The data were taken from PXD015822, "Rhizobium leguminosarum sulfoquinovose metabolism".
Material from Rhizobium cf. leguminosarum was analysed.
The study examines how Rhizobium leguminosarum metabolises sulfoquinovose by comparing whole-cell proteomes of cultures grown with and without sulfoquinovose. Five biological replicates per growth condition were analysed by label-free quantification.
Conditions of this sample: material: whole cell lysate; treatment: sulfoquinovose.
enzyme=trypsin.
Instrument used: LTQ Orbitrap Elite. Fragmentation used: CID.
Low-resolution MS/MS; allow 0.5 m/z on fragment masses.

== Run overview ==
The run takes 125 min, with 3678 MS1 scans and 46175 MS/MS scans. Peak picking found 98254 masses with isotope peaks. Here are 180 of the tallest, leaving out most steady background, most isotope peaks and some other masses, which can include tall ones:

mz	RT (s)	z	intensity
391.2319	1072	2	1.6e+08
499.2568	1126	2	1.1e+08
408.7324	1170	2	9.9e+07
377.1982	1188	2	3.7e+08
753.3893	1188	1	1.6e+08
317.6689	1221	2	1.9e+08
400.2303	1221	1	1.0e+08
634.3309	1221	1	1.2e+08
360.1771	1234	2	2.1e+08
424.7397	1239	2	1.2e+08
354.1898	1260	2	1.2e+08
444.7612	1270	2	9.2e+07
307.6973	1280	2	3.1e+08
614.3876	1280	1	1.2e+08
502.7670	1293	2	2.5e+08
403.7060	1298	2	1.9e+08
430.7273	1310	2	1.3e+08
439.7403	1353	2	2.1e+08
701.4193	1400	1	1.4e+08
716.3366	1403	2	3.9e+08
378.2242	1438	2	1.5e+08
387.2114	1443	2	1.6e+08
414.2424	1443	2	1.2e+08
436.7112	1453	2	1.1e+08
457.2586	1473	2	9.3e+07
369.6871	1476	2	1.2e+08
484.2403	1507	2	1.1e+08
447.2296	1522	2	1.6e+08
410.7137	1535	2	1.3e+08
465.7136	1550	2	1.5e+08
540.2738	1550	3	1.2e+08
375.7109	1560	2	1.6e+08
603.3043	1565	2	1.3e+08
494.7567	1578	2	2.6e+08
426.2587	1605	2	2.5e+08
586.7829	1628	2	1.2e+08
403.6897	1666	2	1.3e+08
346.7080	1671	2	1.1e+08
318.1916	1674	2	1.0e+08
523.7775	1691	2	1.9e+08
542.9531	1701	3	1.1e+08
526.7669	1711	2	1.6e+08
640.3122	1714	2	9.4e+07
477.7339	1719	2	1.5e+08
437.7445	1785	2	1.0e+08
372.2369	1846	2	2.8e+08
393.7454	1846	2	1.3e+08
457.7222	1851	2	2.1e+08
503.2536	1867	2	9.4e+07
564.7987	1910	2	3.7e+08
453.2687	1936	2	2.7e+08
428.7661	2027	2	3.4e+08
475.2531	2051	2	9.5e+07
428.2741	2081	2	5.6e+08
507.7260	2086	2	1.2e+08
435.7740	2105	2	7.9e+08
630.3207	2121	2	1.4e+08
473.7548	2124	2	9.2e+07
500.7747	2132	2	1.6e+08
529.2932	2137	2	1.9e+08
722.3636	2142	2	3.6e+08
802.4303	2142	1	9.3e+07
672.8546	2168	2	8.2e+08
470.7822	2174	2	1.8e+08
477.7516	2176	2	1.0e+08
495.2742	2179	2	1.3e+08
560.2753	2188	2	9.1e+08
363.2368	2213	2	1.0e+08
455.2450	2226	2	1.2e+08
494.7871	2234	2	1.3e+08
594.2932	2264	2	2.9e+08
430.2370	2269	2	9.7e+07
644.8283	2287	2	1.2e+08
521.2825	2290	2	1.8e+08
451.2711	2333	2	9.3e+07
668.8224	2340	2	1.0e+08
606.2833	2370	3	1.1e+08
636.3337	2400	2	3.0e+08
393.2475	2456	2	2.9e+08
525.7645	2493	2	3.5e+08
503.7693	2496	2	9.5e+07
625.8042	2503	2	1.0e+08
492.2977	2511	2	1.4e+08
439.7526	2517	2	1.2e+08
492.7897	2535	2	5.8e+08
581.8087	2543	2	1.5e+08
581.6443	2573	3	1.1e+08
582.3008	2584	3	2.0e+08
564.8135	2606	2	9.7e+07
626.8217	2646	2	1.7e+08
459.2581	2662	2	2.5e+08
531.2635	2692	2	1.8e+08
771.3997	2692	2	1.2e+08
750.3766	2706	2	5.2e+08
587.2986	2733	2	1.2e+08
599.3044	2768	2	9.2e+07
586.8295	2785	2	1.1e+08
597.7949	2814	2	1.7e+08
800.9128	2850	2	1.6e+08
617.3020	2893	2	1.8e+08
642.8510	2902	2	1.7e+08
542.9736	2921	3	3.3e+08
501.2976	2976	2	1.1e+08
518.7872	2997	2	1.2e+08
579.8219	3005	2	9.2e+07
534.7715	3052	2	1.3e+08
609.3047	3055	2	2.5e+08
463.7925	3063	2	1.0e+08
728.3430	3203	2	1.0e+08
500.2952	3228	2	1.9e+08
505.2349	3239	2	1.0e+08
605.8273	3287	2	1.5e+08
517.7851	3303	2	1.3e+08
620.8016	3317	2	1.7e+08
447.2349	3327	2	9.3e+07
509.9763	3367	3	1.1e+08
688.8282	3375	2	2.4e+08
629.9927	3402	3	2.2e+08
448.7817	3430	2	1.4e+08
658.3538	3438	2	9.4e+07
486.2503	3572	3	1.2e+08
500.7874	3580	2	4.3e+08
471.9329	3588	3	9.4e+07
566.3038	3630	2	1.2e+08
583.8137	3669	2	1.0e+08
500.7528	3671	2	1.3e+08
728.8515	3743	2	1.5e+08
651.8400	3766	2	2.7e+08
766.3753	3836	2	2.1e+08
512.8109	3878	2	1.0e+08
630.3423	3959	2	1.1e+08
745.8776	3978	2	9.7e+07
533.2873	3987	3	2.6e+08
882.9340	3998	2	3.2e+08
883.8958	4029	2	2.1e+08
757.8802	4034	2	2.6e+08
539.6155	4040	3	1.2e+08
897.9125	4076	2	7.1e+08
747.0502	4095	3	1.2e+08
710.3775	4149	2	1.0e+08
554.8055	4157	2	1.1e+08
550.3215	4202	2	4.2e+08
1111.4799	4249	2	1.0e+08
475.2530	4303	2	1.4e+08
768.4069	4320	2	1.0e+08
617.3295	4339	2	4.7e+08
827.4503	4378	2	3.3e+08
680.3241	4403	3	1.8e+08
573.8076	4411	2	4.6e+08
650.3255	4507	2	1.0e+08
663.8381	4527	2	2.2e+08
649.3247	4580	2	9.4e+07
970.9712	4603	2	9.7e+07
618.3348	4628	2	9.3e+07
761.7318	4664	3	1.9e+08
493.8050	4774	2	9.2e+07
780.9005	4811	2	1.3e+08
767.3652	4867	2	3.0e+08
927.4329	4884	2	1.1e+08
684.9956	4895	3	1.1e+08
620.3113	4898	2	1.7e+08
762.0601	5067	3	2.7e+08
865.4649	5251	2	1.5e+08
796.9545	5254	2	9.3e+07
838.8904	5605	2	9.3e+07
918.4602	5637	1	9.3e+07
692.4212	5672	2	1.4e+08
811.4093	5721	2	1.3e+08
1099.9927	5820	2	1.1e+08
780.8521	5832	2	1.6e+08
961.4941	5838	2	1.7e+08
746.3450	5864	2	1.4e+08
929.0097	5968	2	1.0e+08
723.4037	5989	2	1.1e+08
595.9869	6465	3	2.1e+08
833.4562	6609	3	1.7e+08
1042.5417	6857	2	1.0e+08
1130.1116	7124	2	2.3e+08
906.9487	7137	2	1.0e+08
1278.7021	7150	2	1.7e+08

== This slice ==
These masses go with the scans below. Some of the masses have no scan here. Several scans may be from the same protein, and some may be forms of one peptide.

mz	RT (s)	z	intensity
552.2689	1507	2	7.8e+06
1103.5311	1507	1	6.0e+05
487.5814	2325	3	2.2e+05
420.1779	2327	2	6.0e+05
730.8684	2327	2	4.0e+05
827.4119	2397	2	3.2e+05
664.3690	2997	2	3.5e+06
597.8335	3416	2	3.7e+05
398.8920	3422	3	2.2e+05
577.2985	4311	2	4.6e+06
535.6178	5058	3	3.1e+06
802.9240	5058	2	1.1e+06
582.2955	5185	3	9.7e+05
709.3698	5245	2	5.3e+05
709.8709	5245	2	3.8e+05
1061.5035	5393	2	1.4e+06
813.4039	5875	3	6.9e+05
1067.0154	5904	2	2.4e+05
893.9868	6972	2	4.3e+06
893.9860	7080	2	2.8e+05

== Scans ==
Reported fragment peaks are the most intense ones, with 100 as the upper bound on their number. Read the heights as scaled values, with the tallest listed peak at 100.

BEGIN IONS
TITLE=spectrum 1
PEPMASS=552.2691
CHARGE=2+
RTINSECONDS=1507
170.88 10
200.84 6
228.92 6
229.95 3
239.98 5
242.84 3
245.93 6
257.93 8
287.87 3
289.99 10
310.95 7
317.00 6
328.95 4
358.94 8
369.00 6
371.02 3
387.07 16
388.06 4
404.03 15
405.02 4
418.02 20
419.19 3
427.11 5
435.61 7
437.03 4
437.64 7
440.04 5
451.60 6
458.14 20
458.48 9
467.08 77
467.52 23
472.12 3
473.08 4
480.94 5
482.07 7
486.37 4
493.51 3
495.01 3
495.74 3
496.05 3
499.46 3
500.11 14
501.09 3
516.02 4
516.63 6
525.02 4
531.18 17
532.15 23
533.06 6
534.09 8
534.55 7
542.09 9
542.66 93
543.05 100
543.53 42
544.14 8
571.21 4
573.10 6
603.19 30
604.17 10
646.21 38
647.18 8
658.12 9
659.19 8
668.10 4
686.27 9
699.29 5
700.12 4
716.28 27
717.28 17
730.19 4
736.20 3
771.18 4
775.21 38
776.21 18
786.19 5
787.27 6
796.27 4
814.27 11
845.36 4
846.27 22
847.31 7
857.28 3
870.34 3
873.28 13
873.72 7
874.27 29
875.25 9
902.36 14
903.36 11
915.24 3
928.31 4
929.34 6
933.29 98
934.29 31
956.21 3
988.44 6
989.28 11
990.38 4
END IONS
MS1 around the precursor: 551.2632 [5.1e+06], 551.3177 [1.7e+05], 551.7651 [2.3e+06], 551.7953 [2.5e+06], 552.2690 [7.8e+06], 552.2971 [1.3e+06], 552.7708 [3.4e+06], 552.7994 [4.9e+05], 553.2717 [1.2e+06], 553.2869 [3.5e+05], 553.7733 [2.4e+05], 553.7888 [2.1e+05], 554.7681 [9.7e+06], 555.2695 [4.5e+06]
Peak identities:
ion	m/z
precursor-H2O++	543.05
y8+	933.29
y8++	467.08
y6+	775.21
y5+	646.21
y8+ 13C	934.29
y7+	846.27
y3+	418.02
b5+	458.14
y6+ 13C	776.21
y4+	531.18
b8+	814.27
y2+	289.99
b2+	170.88
b7+	686.27
y5+ 13C	647.18
y7+ 13C	847.31
b6+	573.10
b9+	929.34
b3-H2O+	239.98
b5-H2O+	440.04
b8-H2O+	796.27
y3+ 13C	419.19
First choice: AVSAEDLQDR (prob. 99%)
From: Phospho-2-dehydro-3-deoxyheptonate aldolase (HLI17_17115, A0A7Y2W660, Rhizobium laguerreae)

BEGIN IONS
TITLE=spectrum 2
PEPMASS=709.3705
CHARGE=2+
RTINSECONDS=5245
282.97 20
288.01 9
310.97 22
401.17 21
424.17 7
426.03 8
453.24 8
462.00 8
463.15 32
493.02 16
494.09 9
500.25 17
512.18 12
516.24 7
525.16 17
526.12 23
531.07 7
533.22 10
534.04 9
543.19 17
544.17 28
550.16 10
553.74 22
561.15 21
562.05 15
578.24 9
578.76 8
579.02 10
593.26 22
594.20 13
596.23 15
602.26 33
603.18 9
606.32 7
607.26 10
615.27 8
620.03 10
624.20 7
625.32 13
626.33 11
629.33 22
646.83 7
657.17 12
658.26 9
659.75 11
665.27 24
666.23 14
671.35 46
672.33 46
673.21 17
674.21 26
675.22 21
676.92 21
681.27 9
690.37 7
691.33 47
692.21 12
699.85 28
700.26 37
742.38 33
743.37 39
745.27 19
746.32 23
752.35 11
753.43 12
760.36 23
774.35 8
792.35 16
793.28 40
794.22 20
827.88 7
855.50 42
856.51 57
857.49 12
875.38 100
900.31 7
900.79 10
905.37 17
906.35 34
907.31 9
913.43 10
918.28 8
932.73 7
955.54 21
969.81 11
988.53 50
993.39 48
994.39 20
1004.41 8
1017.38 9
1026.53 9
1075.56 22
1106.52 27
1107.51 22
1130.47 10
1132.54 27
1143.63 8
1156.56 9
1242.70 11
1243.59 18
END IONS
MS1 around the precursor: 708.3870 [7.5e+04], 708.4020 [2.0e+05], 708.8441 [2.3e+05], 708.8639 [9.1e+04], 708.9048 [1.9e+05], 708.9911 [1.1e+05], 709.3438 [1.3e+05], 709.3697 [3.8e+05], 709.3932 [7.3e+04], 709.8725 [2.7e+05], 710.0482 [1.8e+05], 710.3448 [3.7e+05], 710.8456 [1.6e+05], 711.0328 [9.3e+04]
Peak identities:
ion	m/z
y7+	875.38
y8+	988.53
precursor-H2O++	700.26
y11++	602.26
y10+	1132.54
y6+	760.36
y9+	1075.56
y5+	629.33
y3+	401.17
b12+	1243.59
b6+	543.19
b6-H2O+	525.16
y4+	500.25
b11+	1130.47
b10+	1017.38
y2+	288.01
b9+	918.28
b9-H2O+	900.31
First choice: VDAGSIDMEVLLR (prob. 99%)
From: histidine kinase (HLI17_04995, A0A7Y2R1R3, Rhizobium laguerreae)

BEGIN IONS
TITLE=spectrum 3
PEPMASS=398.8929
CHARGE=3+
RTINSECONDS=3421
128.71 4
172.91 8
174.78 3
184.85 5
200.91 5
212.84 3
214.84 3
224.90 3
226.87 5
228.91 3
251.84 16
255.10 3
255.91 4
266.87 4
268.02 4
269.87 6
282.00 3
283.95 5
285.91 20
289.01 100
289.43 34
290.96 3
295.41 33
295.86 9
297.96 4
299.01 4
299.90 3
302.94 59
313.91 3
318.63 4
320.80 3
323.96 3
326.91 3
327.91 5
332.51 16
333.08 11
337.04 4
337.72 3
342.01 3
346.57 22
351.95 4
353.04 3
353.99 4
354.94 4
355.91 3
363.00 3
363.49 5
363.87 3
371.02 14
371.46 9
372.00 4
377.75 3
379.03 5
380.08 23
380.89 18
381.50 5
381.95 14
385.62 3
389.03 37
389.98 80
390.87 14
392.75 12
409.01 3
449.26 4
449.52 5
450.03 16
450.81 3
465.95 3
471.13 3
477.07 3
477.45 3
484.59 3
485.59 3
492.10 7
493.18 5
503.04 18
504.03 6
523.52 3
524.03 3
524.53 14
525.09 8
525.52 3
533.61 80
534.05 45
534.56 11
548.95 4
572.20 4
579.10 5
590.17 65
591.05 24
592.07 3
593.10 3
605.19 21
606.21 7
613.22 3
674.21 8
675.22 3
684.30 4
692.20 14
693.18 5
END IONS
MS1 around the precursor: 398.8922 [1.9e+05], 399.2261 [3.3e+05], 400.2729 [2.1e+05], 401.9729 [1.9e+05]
Peak identities:
ion	m/z
y3+	389.98
y9++	533.61
y5+	590.17
b6++	302.94
y5++	295.41
y5+ 13C	591.05
b7++	346.57
b6+	605.19
y4+	503.04
b7+	692.20
y3+ 13C	390.87
precursor-H2O+++	392.75
b7-H2O+	674.21
b5+	492.10
b6+ 13C	606.21
y4+ 13C	504.03
b4+	379.03
b7+ 13C	693.18
y2+	226.87
b7-H2O+ 13C	675.22
First choice: GALHIISIYAH (prob. 99%)
From: HTH luxR-type domain-containing protein (ELH90_35470, A0A7M3DJ57, Rhizobium leguminosarum)

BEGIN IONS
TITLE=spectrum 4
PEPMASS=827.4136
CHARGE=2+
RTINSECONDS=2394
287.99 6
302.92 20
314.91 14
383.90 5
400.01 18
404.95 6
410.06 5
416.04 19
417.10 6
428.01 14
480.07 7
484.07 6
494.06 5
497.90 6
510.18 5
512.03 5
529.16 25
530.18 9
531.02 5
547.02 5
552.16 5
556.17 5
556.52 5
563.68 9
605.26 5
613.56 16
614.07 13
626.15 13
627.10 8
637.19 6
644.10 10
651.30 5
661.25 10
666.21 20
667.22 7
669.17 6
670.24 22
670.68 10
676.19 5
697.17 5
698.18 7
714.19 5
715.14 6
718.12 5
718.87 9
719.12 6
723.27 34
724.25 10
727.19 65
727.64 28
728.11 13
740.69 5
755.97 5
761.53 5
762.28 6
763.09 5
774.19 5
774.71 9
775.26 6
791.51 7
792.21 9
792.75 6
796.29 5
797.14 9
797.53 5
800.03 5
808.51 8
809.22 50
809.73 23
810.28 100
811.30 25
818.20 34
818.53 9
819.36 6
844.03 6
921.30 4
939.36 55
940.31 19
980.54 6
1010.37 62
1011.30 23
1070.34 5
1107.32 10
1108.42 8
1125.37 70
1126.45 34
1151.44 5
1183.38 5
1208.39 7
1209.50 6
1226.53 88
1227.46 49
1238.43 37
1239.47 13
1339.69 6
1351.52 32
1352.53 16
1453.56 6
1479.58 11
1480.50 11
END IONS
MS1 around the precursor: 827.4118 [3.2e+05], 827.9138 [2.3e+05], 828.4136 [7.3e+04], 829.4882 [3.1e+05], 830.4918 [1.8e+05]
Peak identities:
ion	m/z
y8+	810.28
y12+	1226.53
y11+	1125.37
y14++	727.19
y10+	1010.37
y9+	939.36
y12+ 13C	1227.46
b12+	1238.43
y11+ 13C	1126.45
precursor-H2O++	818.20
y7+	723.27
b13+	1351.52
y5+ or b5+	529.16
y8+ 13C	811.30
y10+ 13C	1011.30
y13++	670.24
y6+	666.21
y3+	302.92
y4+	416.04
y9+ 13C	940.31
a4+	400.01
y12++	613.56
b13+ 13C	1352.53
b4+	428.01
b3+	314.91
b6-H2O+	626.15
b12+ 13C	1239.47
b15+ 13C	1480.50
b15+	1479.58
y7+ 13C	724.25
b11-H2O+	1107.32
y13-H2O++	661.25
b6+	644.10
y15++ or y8-H2O+	792.21
y11++ or b11++	563.68
b7-NH3+	698.18
y6+ 13C	667.22
y12-H2O+	1208.39
y4+ 13C	417.10
y14+	1453.56
b7+	715.14
b4-H2O+	410.06
b5-NH3+	512.03
b7-H2O+	697.17
y9-H2O+	921.30
First choice: AENITDAESGHILGAR (prob. 99%)
From: histidine kinase (HLI17_04995, A0A7Y2R1R3, Rhizobium laguerreae)

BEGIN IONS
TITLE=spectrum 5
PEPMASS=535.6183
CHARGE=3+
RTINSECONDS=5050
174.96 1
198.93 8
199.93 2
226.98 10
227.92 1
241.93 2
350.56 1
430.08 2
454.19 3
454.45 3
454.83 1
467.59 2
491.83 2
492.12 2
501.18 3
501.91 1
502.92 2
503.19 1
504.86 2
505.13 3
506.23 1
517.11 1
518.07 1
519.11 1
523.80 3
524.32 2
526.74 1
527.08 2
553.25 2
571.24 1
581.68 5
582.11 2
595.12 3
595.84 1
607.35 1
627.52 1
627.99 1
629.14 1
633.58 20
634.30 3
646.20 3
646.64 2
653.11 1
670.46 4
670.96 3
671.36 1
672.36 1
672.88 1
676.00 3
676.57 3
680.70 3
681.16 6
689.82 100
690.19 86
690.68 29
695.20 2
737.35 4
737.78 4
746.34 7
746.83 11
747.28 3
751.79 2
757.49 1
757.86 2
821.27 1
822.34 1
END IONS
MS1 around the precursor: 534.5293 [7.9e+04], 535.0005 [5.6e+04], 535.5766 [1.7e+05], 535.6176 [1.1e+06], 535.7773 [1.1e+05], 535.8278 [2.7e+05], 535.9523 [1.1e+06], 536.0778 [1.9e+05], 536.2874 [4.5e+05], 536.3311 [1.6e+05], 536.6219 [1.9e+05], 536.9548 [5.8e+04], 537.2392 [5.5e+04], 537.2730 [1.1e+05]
Peak identities:
ion	m/z
y11++	689.82
y12++	746.83
b2+	226.98
First choice: ILSEVESFFQIHR (prob. 99%)
From: Phospho-2-dehydro-3-deoxyheptonate aldolase (HLI17_17115, A0A7Y2W660, Rhizobium laguerreae)

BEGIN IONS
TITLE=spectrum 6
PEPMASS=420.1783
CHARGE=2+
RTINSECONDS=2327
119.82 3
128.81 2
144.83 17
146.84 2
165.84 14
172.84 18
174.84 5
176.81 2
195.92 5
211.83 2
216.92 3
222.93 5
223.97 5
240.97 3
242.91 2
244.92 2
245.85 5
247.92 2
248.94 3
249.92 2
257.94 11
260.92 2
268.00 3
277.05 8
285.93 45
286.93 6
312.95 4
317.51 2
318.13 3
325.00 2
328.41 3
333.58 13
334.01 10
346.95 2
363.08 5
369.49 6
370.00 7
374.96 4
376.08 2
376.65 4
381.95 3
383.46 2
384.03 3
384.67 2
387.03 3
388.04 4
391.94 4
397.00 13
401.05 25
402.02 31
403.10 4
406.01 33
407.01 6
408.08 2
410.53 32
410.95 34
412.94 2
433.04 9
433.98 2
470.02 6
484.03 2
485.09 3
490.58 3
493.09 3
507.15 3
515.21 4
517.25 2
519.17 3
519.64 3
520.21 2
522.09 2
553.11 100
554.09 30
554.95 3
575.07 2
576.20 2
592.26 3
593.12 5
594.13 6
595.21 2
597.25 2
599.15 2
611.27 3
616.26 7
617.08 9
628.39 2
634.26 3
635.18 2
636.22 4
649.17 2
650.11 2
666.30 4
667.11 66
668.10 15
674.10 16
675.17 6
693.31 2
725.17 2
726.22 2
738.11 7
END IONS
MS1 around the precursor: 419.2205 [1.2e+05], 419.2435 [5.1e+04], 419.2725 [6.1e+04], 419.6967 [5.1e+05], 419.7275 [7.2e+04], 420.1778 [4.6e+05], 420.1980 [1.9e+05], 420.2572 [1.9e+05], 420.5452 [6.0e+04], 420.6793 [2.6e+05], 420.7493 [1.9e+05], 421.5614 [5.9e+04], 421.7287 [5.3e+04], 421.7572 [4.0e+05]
Peak identities:
ion	m/z
y5+	667.11
precursor-H2O++	410.95
b2+	172.84
a2+	144.83
b6+	674.10
y5+ 13C	668.10
y1+	165.84
y5++	334.01
b5+	617.08
y6+	738.11
y3+	370.00
b4+	470.02
b6+ 13C	675.17
y2+	222.93
y4+	507.15
b5-H2O+	599.15
First choice: TAC(cam)HFGF (prob. 95%)
From: HTH luxR-type domain-containing protein (ELH90_35470, A0A7M3DJ57, Rhizobium leguminosarum)

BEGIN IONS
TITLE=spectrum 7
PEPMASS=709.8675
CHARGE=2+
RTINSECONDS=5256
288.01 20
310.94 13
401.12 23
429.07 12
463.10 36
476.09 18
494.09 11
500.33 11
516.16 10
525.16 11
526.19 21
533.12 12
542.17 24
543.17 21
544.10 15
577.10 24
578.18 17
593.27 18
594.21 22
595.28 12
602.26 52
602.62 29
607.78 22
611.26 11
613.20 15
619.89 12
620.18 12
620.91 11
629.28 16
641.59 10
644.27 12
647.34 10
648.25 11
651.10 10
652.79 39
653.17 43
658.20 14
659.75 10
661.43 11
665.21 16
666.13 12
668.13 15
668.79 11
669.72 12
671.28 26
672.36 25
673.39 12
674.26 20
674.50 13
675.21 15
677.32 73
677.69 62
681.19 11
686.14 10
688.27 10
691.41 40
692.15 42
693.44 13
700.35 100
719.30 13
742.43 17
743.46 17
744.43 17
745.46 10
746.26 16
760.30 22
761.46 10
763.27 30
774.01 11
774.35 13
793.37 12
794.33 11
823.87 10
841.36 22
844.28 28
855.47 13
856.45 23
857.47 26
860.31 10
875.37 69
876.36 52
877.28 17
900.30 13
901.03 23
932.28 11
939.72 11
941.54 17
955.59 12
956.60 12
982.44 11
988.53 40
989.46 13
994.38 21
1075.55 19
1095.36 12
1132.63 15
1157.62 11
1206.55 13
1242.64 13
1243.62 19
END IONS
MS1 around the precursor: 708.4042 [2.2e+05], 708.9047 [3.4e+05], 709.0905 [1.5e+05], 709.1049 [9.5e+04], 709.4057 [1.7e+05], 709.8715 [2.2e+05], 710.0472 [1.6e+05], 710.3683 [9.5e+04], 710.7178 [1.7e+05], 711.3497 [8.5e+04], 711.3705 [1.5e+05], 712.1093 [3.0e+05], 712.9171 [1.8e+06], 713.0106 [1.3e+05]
Peak identities:
ion	m/z
precursor-H2O++	700.35
y7+	875.37
y11++	602.26
y8+	988.53
y3+	401.12
y6+	760.30
y2+	288.01
y9+	1075.55
b12+	1243.62
y5+	629.28
y10+	1132.63
b7+	658.20
y8+ 13C	989.46
b9-H2O+	900.30
b6-H2O+	525.16
y4+	500.33
y6+ 13C	761.46
First choice: VDAGSIDMEVLLR via the M+1 peak (prob. 90%)
From: histidine kinase (HLI17_04995, A0A7Y2R1R3, Rhizobium laguerreae)

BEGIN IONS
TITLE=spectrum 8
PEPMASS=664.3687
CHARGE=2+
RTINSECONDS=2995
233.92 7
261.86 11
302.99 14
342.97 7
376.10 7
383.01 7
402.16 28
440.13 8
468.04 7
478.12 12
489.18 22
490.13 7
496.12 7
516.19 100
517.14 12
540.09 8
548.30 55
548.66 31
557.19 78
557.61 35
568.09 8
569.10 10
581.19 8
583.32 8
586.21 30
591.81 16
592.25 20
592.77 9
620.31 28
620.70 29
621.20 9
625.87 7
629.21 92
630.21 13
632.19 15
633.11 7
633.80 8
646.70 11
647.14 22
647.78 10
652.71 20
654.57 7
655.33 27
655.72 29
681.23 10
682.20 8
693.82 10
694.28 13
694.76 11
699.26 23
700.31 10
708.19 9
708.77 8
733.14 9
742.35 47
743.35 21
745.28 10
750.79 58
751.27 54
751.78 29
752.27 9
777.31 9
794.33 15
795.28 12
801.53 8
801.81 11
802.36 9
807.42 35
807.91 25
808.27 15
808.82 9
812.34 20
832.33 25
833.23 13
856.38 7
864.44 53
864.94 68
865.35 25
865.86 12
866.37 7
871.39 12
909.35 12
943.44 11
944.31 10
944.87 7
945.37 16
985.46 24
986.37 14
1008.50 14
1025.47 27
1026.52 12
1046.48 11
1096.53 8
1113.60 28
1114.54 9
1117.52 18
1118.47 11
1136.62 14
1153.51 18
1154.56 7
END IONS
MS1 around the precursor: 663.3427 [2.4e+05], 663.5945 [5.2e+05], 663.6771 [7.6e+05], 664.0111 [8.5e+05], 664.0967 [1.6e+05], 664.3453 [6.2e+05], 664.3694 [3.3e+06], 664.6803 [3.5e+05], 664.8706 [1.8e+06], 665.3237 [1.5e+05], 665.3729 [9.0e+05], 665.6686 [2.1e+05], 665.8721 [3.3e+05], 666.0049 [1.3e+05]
Peak identities:
ion	m/z
y4+	516.19
y5+	629.21
y9++	557.19
y6+	742.35
b5+	586.21
y9+	1113.60
y3+	402.16
precursor-H2O++	655.33
b9+	1025.47
y8+	985.46
b6+	699.26
y6+ 13C	743.35
b7+	812.34
b10+	1153.51
b7-H2O+	794.33
y2+	302.99
y8+ 13C	986.37
b9-NH3+	1008.50
y5+ 13C	630.21
y7+	871.39
b9+ 13C	1026.52
b8-NH3+	909.35
y4+ 13C	517.14
b6+ 13C	700.31
y9+ 13C	1114.54
y9-NH3+	1096.53
b4-NH3+	440.13
b3+	342.97
b10+ 13C	1154.56
First choice: TIQNEILNVQR (prob. 99%)
From: HTH luxR-type domain-containing protein (ELH90_35470, A0A7M3DJ57, Rhizobium leguminosarum)

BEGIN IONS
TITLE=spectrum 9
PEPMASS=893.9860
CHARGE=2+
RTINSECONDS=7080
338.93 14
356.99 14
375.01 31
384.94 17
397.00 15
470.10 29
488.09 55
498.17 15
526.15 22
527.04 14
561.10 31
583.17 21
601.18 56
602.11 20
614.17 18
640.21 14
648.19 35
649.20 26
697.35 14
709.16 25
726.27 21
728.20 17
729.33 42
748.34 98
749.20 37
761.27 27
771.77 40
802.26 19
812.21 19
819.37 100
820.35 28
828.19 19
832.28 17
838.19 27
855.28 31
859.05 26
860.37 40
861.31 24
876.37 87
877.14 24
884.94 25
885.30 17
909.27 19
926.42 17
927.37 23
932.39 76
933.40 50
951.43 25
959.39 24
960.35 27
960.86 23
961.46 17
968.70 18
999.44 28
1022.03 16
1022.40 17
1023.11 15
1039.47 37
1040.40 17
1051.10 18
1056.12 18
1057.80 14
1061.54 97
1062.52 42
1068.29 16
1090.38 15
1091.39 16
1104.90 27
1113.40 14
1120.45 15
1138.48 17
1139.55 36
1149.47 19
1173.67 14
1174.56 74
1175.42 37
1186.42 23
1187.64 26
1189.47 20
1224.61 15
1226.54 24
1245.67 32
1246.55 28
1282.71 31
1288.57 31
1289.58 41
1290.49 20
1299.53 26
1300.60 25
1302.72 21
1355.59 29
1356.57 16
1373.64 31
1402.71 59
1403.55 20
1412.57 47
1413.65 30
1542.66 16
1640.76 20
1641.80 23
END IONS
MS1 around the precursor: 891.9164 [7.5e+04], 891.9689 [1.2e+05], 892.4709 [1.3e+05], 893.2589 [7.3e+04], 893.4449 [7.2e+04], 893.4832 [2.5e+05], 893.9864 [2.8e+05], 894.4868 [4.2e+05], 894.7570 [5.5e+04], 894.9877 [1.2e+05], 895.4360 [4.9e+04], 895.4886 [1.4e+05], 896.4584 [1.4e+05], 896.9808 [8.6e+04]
Peak identities:
ion	m/z
y7+	819.37
y6+	748.34
y9+	1061.54
y8+	932.39
y10+	1174.56
y5+	601.18
y4+	488.09
y8+ 13C	933.40
b13+	1412.57
y9+ 13C	1062.52
y6+ 13C	749.20
y10+ 13C	1175.42
b10+	1039.47
y11+	1245.67
y3+	375.01
b8+	855.28
y12+	1373.64
b13+ 13C	1413.65
y4-H2O+	470.10
y11+ 13C	1246.55
y7+ 13C	820.35
b8-NH3+	838.19
b12+	1299.53
b12+ 13C	1300.60
b7-NH3+	709.16
b9-NH3+	951.43
precursor-H2O++	884.94
b11+	1186.42
b7+	726.27
y5-H2O+	583.17
y5+ 13C	602.11
y7-NH3+	802.26
b10-NH3+	1022.40
b10+ 13C	1040.40
y14-NH3+	1542.66
b4-NH3+	397.00
y3-H2O+	356.99
First choice: LNADQALELAFLLAER (prob. 99%)
From: Phospho-2-dehydro-3-deoxyheptonate aldolase (HLI17_17115, A0A7Y2W660, Rhizobium laguerreae)

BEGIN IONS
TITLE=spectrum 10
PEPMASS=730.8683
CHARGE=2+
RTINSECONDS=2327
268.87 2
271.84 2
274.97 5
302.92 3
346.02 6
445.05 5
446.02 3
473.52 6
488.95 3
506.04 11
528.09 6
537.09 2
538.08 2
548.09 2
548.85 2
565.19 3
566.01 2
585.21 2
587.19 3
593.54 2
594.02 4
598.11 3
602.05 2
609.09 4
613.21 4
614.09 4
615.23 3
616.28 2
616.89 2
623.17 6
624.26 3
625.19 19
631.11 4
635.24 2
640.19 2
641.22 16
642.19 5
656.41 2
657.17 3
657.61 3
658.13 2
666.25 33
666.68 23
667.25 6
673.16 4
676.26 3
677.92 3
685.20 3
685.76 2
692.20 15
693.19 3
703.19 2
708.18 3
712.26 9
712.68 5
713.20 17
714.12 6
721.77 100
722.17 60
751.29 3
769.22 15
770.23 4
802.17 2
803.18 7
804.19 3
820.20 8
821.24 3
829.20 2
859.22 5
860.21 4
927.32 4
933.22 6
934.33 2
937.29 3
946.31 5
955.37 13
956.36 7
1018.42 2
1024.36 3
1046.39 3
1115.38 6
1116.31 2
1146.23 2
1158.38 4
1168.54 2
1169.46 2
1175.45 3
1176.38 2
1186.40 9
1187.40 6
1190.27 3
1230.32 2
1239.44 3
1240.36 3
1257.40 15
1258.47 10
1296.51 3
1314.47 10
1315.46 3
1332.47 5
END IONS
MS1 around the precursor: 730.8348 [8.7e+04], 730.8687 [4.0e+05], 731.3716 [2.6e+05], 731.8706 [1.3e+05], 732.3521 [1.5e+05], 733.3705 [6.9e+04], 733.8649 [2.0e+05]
Peak identities:
ion	m/z
precursor-H2O++	721.77
y11++	666.25
b5+	641.22
y6+	692.20
b10+	1257.40
b6+	769.22
b7+	955.37
y5+	506.04
b10+ 13C	1258.47
b11+	1314.47
b9+	1186.40
y7+	820.20
y7-NH3+	803.18
b7+ 13C	956.36
y4+	346.02
b9+ 13C	1187.40
b8+	1115.38
b5-H2O+	623.17
y8+	933.22
b4+	528.09
b5+ 13C	642.19
y3+	274.97
a5+	613.21
b6+ 13C	770.23
a7+	927.32
y6+ 13C	693.19
b10-H2O+	1239.44
y10+	1175.45
b6-H2O+	751.29
b11-H2O+	1296.51
b11+ 13C	1315.46
y9+	1046.39
y7+ 13C	821.24
y7-NH3+ 13C	804.19
b7-H2O+	937.29
b8+ 13C	1116.31
y8+ 13C	934.33
b9-NH3+	1169.46
y10+ 13C	1176.38
First choice: EREIIQWC(cam)AAGK (prob. 99%)
From: HTH luxR-type domain-containing protein (ELH90_35470, A0A7M3DJ57, Rhizobium leguminosarum)

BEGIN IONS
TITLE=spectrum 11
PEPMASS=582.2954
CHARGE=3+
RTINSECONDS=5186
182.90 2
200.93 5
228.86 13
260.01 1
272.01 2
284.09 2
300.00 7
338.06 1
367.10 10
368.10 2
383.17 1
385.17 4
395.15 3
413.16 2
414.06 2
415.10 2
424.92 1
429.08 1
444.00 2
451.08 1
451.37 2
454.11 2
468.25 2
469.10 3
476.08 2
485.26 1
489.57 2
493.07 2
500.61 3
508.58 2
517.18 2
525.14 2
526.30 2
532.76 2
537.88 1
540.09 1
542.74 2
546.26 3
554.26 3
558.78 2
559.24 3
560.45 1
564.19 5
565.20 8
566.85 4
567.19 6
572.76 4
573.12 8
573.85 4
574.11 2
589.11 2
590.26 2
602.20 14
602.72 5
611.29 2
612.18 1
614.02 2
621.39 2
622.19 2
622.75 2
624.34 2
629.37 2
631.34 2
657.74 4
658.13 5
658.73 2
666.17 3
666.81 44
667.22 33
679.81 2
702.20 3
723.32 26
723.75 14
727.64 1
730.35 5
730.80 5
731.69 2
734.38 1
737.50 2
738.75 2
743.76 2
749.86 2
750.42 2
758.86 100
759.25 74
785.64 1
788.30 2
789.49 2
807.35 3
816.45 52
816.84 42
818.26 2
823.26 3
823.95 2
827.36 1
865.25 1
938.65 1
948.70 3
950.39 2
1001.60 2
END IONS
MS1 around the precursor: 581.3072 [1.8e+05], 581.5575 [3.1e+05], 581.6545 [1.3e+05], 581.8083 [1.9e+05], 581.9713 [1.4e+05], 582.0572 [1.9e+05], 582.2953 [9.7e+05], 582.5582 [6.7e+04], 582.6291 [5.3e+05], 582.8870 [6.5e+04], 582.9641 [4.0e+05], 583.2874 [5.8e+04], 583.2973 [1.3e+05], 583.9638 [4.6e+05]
Peak identities:
ion	m/z
y14++	758.86
y15++	816.45
y12++	666.81
y13++	723.32
y11++	602.20
b2+	228.86
y10-H2O+++	367.10
b11++	566.85
b4-H2O+	395.15
b6-H2O+	611.29
b4+	413.16
y4+	526.30
First choice: IDAIESFAADVSHELK (prob. 99%)
From: histidine kinase (HLI17_04995, A0A7Y2R1R3, Rhizobium laguerreae)

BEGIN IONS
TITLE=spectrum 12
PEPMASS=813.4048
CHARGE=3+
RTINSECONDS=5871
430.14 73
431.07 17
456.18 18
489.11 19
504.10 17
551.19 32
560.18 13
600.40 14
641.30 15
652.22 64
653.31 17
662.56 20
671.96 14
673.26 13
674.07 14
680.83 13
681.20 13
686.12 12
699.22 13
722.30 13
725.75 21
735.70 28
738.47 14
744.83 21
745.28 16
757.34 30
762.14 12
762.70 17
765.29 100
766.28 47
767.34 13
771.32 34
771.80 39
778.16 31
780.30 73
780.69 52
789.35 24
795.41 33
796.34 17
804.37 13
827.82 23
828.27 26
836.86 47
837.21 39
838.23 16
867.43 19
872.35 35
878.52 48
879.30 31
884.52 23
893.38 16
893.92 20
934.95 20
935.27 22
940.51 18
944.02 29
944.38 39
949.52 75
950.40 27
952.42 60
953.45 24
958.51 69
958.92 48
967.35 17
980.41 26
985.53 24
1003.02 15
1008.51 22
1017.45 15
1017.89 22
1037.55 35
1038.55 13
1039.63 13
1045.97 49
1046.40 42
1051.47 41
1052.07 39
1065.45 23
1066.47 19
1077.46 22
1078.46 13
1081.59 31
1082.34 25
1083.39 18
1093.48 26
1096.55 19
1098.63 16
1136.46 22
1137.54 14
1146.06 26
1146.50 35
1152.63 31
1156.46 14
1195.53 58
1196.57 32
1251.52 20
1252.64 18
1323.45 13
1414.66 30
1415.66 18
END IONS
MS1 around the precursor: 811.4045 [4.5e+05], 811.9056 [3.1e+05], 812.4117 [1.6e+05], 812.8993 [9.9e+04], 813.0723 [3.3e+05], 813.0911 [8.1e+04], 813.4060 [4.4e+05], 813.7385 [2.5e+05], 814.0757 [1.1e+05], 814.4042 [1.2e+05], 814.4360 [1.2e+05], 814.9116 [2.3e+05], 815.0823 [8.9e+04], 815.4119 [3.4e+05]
Peak identities:
ion	m/z
y7+	765.29
y9+	949.52
b15++	780.30
y18++	958.51
y6+	652.22
b9-H2O+	952.42
b20++	1045.97
y8+	878.52
b16++	836.86
y7+ 13C	766.28
y20++	1051.47
b18++	944.38
b22++	1146.50
y5+	551.19
b21++	1081.59
y9+ 13C	950.40
b9-H2O+ 13C	953.45
b19-H2O++ or y19++	1008.51
y10+	1077.46
b14++	744.83
b5-H2O+	504.10
y6+ 13C	653.31
b17++	893.38
y12++	641.30
b19++	1017.45
b11+	1156.46
b13++	680.83
y10+ 13C	1078.46
First choice: DGYSVPLHTADGFQAIITFGAEK via the M+1 peak (prob. 99%)
From: HTH luxR-type domain-containing protein (ELH90_35470, A0A7M3DJ57, Rhizobium leguminosarum)

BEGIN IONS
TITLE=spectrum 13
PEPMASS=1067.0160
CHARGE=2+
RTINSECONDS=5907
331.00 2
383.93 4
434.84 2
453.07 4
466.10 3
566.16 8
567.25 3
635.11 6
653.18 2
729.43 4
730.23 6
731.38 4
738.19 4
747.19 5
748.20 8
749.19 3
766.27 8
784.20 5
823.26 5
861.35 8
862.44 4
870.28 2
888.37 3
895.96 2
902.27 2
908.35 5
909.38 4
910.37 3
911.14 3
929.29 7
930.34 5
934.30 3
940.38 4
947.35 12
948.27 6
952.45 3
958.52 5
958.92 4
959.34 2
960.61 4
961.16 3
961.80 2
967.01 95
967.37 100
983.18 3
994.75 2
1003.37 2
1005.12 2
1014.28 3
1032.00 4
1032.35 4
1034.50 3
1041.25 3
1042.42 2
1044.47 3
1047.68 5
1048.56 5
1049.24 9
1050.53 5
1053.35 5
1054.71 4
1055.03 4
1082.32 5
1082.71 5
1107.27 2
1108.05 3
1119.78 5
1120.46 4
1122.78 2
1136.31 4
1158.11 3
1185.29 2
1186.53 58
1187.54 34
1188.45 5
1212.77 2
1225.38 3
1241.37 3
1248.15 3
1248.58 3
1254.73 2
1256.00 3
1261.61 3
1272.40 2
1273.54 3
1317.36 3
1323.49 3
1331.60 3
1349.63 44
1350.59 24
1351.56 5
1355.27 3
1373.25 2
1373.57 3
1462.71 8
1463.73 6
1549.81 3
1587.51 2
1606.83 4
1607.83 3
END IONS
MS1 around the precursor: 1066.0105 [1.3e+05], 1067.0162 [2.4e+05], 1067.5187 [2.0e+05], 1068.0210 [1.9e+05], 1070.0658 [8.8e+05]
Peak identities:
ion	m/z
y19++	967.37
y11+	1186.53
y12+	1349.63
y11+ 13C	1187.54
y12+ 13C	1350.59
b10+	947.35
y13+	1462.71
b7-H2O+	566.16
y8+	861.35
b9-H2O+	766.27
b10-H2O+	929.29
b10+ 13C	948.27
y13+ 13C	1463.73
b10-H2O+ 13C	930.34
b9+	784.20
y9+	960.61
y15+	1606.83
y8+ 13C	862.44
y15+ 13C	1607.83
y14+	1549.81
b11+	1044.47
y12-H2O+	1331.60
b7-H2O+ 13C	567.25
b8-H2O+	653.18
First choice: EAPGGDGSIYPEVMNALTGVR (prob. 99%)
From: histidine kinase (HLI17_04995, A0A7Y2R1R3, Rhizobium laguerreae)

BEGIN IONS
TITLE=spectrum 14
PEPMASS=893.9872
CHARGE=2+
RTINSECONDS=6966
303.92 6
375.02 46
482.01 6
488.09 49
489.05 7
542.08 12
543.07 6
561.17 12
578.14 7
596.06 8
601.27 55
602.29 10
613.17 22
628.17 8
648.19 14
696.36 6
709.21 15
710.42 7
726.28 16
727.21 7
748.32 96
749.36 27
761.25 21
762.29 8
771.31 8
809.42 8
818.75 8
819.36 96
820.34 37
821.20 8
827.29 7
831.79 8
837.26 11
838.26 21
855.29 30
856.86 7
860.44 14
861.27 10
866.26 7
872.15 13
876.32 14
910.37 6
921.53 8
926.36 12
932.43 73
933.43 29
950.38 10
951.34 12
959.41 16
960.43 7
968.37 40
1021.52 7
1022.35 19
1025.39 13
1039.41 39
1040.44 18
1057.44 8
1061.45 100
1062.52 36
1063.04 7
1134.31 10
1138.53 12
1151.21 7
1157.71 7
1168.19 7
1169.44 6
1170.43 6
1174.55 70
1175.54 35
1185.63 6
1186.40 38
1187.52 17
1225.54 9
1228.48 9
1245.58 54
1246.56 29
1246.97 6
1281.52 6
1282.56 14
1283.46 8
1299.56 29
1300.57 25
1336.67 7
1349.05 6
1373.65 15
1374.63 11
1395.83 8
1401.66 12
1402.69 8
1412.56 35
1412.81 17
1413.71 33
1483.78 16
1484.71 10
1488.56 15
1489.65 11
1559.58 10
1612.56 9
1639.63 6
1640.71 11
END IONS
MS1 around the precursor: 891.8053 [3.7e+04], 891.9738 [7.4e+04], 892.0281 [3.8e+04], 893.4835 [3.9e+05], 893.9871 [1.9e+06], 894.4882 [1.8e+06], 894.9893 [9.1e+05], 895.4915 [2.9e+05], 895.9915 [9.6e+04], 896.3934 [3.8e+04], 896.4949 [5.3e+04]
The same precursor as scan 9, but 2 min earlier. Recurring here: scan 9's y5+, y6+, y7+, y8+, y9+, y10+, y11+ and y12+.
Peak identities:
ion	m/z
y9+	1061.45
y6+	748.32
y7+	819.36
y8+	932.43
y10+	1174.55
y5+	601.27
y11+	1245.58
y4+	488.09
y3+	375.02
b9+	968.37
b10+	1039.41
b11+	1186.40
y7+ 13C	820.34
y9+ 13C	1062.52
y10+ 13C	1175.54
b13+	1412.56
b8+	855.29
y8+ 13C	933.43
b12+	1299.56
y11+ 13C	1246.56
y6+ 13C	749.36
b12+ 13C	1300.57
b6+	613.17
b8-NH3+	838.26
b10-NH3+	1022.35
b10+ 13C	1040.44
b11+ 13C	1187.52
b14+	1483.78
b7+	726.28
y12+	1373.65
b7-NH3+	709.21
y13+	1488.56
b12-NH3+	1282.56
b9-NH3+	951.34
b5+	542.08
b8-H2O+	837.26
y13+ 13C	1489.65
y12+ 13C	1374.63
b9-H2O+	950.38
y5+ 13C	602.29
y14+	1559.58
b14+ 13C	1484.71
b6-NH3+	596.06
b12-NH3+ 13C	1283.46
y4+ 13C	489.05
b7+ 13C	727.21
a8+	827.29
b10-H2O+	1021.52
y2+	303.92
b12-H2O+	1281.52
First choice: LNADQALELAFLLAER (prob. 99%)
From: Phospho-2-dehydro-3-deoxyheptonate aldolase (HLI17_17115, A0A7Y2W660, Rhizobium laguerreae)

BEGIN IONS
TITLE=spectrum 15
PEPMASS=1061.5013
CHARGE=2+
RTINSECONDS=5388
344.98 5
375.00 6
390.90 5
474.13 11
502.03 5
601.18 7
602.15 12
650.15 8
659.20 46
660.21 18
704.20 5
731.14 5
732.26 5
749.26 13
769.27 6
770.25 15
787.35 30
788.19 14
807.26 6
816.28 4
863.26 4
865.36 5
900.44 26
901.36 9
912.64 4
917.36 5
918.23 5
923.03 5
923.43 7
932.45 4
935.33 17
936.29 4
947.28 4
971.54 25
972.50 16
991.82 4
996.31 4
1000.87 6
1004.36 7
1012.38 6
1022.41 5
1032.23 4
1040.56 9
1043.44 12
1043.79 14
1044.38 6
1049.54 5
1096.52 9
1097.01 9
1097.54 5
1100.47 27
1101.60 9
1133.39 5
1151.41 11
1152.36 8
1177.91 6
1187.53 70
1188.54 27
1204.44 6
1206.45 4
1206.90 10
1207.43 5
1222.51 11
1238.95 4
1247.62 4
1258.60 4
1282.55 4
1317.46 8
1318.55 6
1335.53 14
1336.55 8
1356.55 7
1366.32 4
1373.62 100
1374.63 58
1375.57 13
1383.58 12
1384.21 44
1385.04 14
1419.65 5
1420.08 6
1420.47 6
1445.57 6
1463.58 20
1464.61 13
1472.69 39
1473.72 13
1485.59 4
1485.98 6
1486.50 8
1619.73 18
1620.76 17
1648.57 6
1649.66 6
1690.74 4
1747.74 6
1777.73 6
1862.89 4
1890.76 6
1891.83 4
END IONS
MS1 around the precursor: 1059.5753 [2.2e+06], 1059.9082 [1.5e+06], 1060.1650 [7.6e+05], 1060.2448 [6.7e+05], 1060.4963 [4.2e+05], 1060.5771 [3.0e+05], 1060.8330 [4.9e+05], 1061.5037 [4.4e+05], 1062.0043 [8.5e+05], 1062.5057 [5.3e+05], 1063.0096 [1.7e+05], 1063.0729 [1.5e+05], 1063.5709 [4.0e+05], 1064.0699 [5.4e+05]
Peak identities:
ion	m/z
y12+	1373.62
y11+	1187.53
y12+ 13C	1374.63
y6+	659.20
y13+	1472.69
y7+	787.35
y10+	1100.47
y11+ 13C	1188.54
y8+	900.44
y9+	971.54
b13+	1463.58
y14+	1619.73
y6+ 13C	660.21
y14+ 13C	1620.76
b8+	935.33
y9+ 13C	972.50
y7-NH3+	770.25
y7+ 13C	788.19
b12+	1335.53
y13+ 13C	1473.72
b13+ 13C	1464.61
b7+	749.26
y5+	602.15
y4+	474.13
b11+	1222.51
b10+	1151.41
y10+ 13C	1101.60
y8+ 13C	901.36
b12-H2O+	1317.46
b12+ 13C	1336.55
b6+	650.15
b10+ 13C	1152.36
y12-NH3+	1356.55
b9-H2O+	1004.36
b13-H2O+	1445.57
y7-H2O+	769.27
y16+	1747.74
b17+	1890.76
b15+	1648.57
b15+ 13C	1649.66
b11-H2O+	1204.44
b16+	1777.73
b3+	375.00
b8-H2O+	917.36
b7-NH3+	732.26
b10-H2O+	1133.39
b9+	1022.41
b17+ 13C	1891.83
y15+	1690.74
b8+ 13C	936.29
First choice: MQDGAFVWSEALQGQELGR (prob. 99%)
From: HTH luxR-type domain-containing protein (ELH90_35470, A0A7M3DJ57, Rhizobium leguminosarum)

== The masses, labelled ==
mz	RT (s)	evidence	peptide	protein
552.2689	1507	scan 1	AVSAEDLQDR	Phospho-2-dehydro-3-deoxyheptonate aldolase (A0A7Y2W660)
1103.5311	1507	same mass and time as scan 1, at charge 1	AVSAEDLQDR	Phospho-2-dehydro-3-deoxyheptonate aldolase (A0A7Y2W660)
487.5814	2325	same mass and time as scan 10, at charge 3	EREIIQWC(cam)AAGK	HTH luxR-type domain-containing protein (A0A7M3DJ57)
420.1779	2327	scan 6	TAC(cam)HFGF	HTH luxR-type domain-containing protein (A0A7M3DJ57)
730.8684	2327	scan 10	EREIIQWC(cam)AAGK	HTH luxR-type domain-containing protein (A0A7M3DJ57)
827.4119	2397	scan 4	AENITDAESGHILGAR	histidine kinase (A0A7Y2R1R3)
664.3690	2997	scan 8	TIQNEILNVQR	HTH luxR-type domain-containing protein (A0A7M3DJ57)
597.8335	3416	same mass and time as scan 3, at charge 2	GALHIISIYAH	HTH luxR-type domain-containing protein (A0A7M3DJ57)
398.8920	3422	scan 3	GALHIISIYAH	HTH luxR-type domain-containing protein (A0A7M3DJ57)
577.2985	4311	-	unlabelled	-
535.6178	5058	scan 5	ILSEVESFFQIHR	Phospho-2-dehydro-3-deoxyheptonate aldolase (A0A7Y2W660)
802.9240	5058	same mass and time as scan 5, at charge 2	ILSEVESFFQIHR	Phospho-2-dehydro-3-deoxyheptonate aldolase (A0A7Y2W660)
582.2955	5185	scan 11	IDAIESFAADVSHELK	histidine kinase (A0A7Y2R1R3)
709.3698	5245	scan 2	VDAGSIDMEVLLR	histidine kinase (A0A7Y2R1R3)
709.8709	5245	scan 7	VDAGSIDMEVLLR via the M+1 peak	histidine kinase (A0A7Y2R1R3)
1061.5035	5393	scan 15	MQDGAFVWSEALQGQELGR	HTH luxR-type domain-containing protein (A0A7M3DJ57)
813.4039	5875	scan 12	DGYSVPLHTADGFQAIITFGAEK via the M+1 peak	HTH luxR-type domain-containing protein (A0A7M3DJ57)
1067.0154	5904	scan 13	EAPGGDGSIYPEVMNALTGVR	histidine kinase (A0A7Y2R1R3)
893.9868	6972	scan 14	LNADQALELAFLLAER	Phospho-2-dehydro-3-deoxyheptonate aldolase (A0A7Y2W660)
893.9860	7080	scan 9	LNADQALELAFLLAER	Phospho-2-dehydro-3-deoxyheptonate aldolase (A0A7Y2W660)

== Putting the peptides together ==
- Scans 1, 5, 9 and 14: 3 peptides of Phospho-2-dehydro-3-deoxyheptonate aldolase (HLI17_17115, A0A7Y2W660, Rhizobium laguerreae). These scans cover residues 371-383, 410-419 and 428-443 of its 457 residues.
- Scans 2, 4, 7, 11 and 13: 4 peptides of histidine kinase (HLI17_04995, A0A7Y2R1R3, Rhizobium laguerreae). These scans cover residues 212-232, 356-371, 427-439 and 570-585 of its 596 residues.
- Scans 3, 6, 8, 10, 12 and 15: 6 peptides of HTH luxR-type domain-containing protein (ELH90_35470, A0A7M3DJ57, Rhizobium leguminosarum). These scans cover residues 35-41, 90-108, 124-146, 155-165, 190-201 and 216-226 of its 247 residues.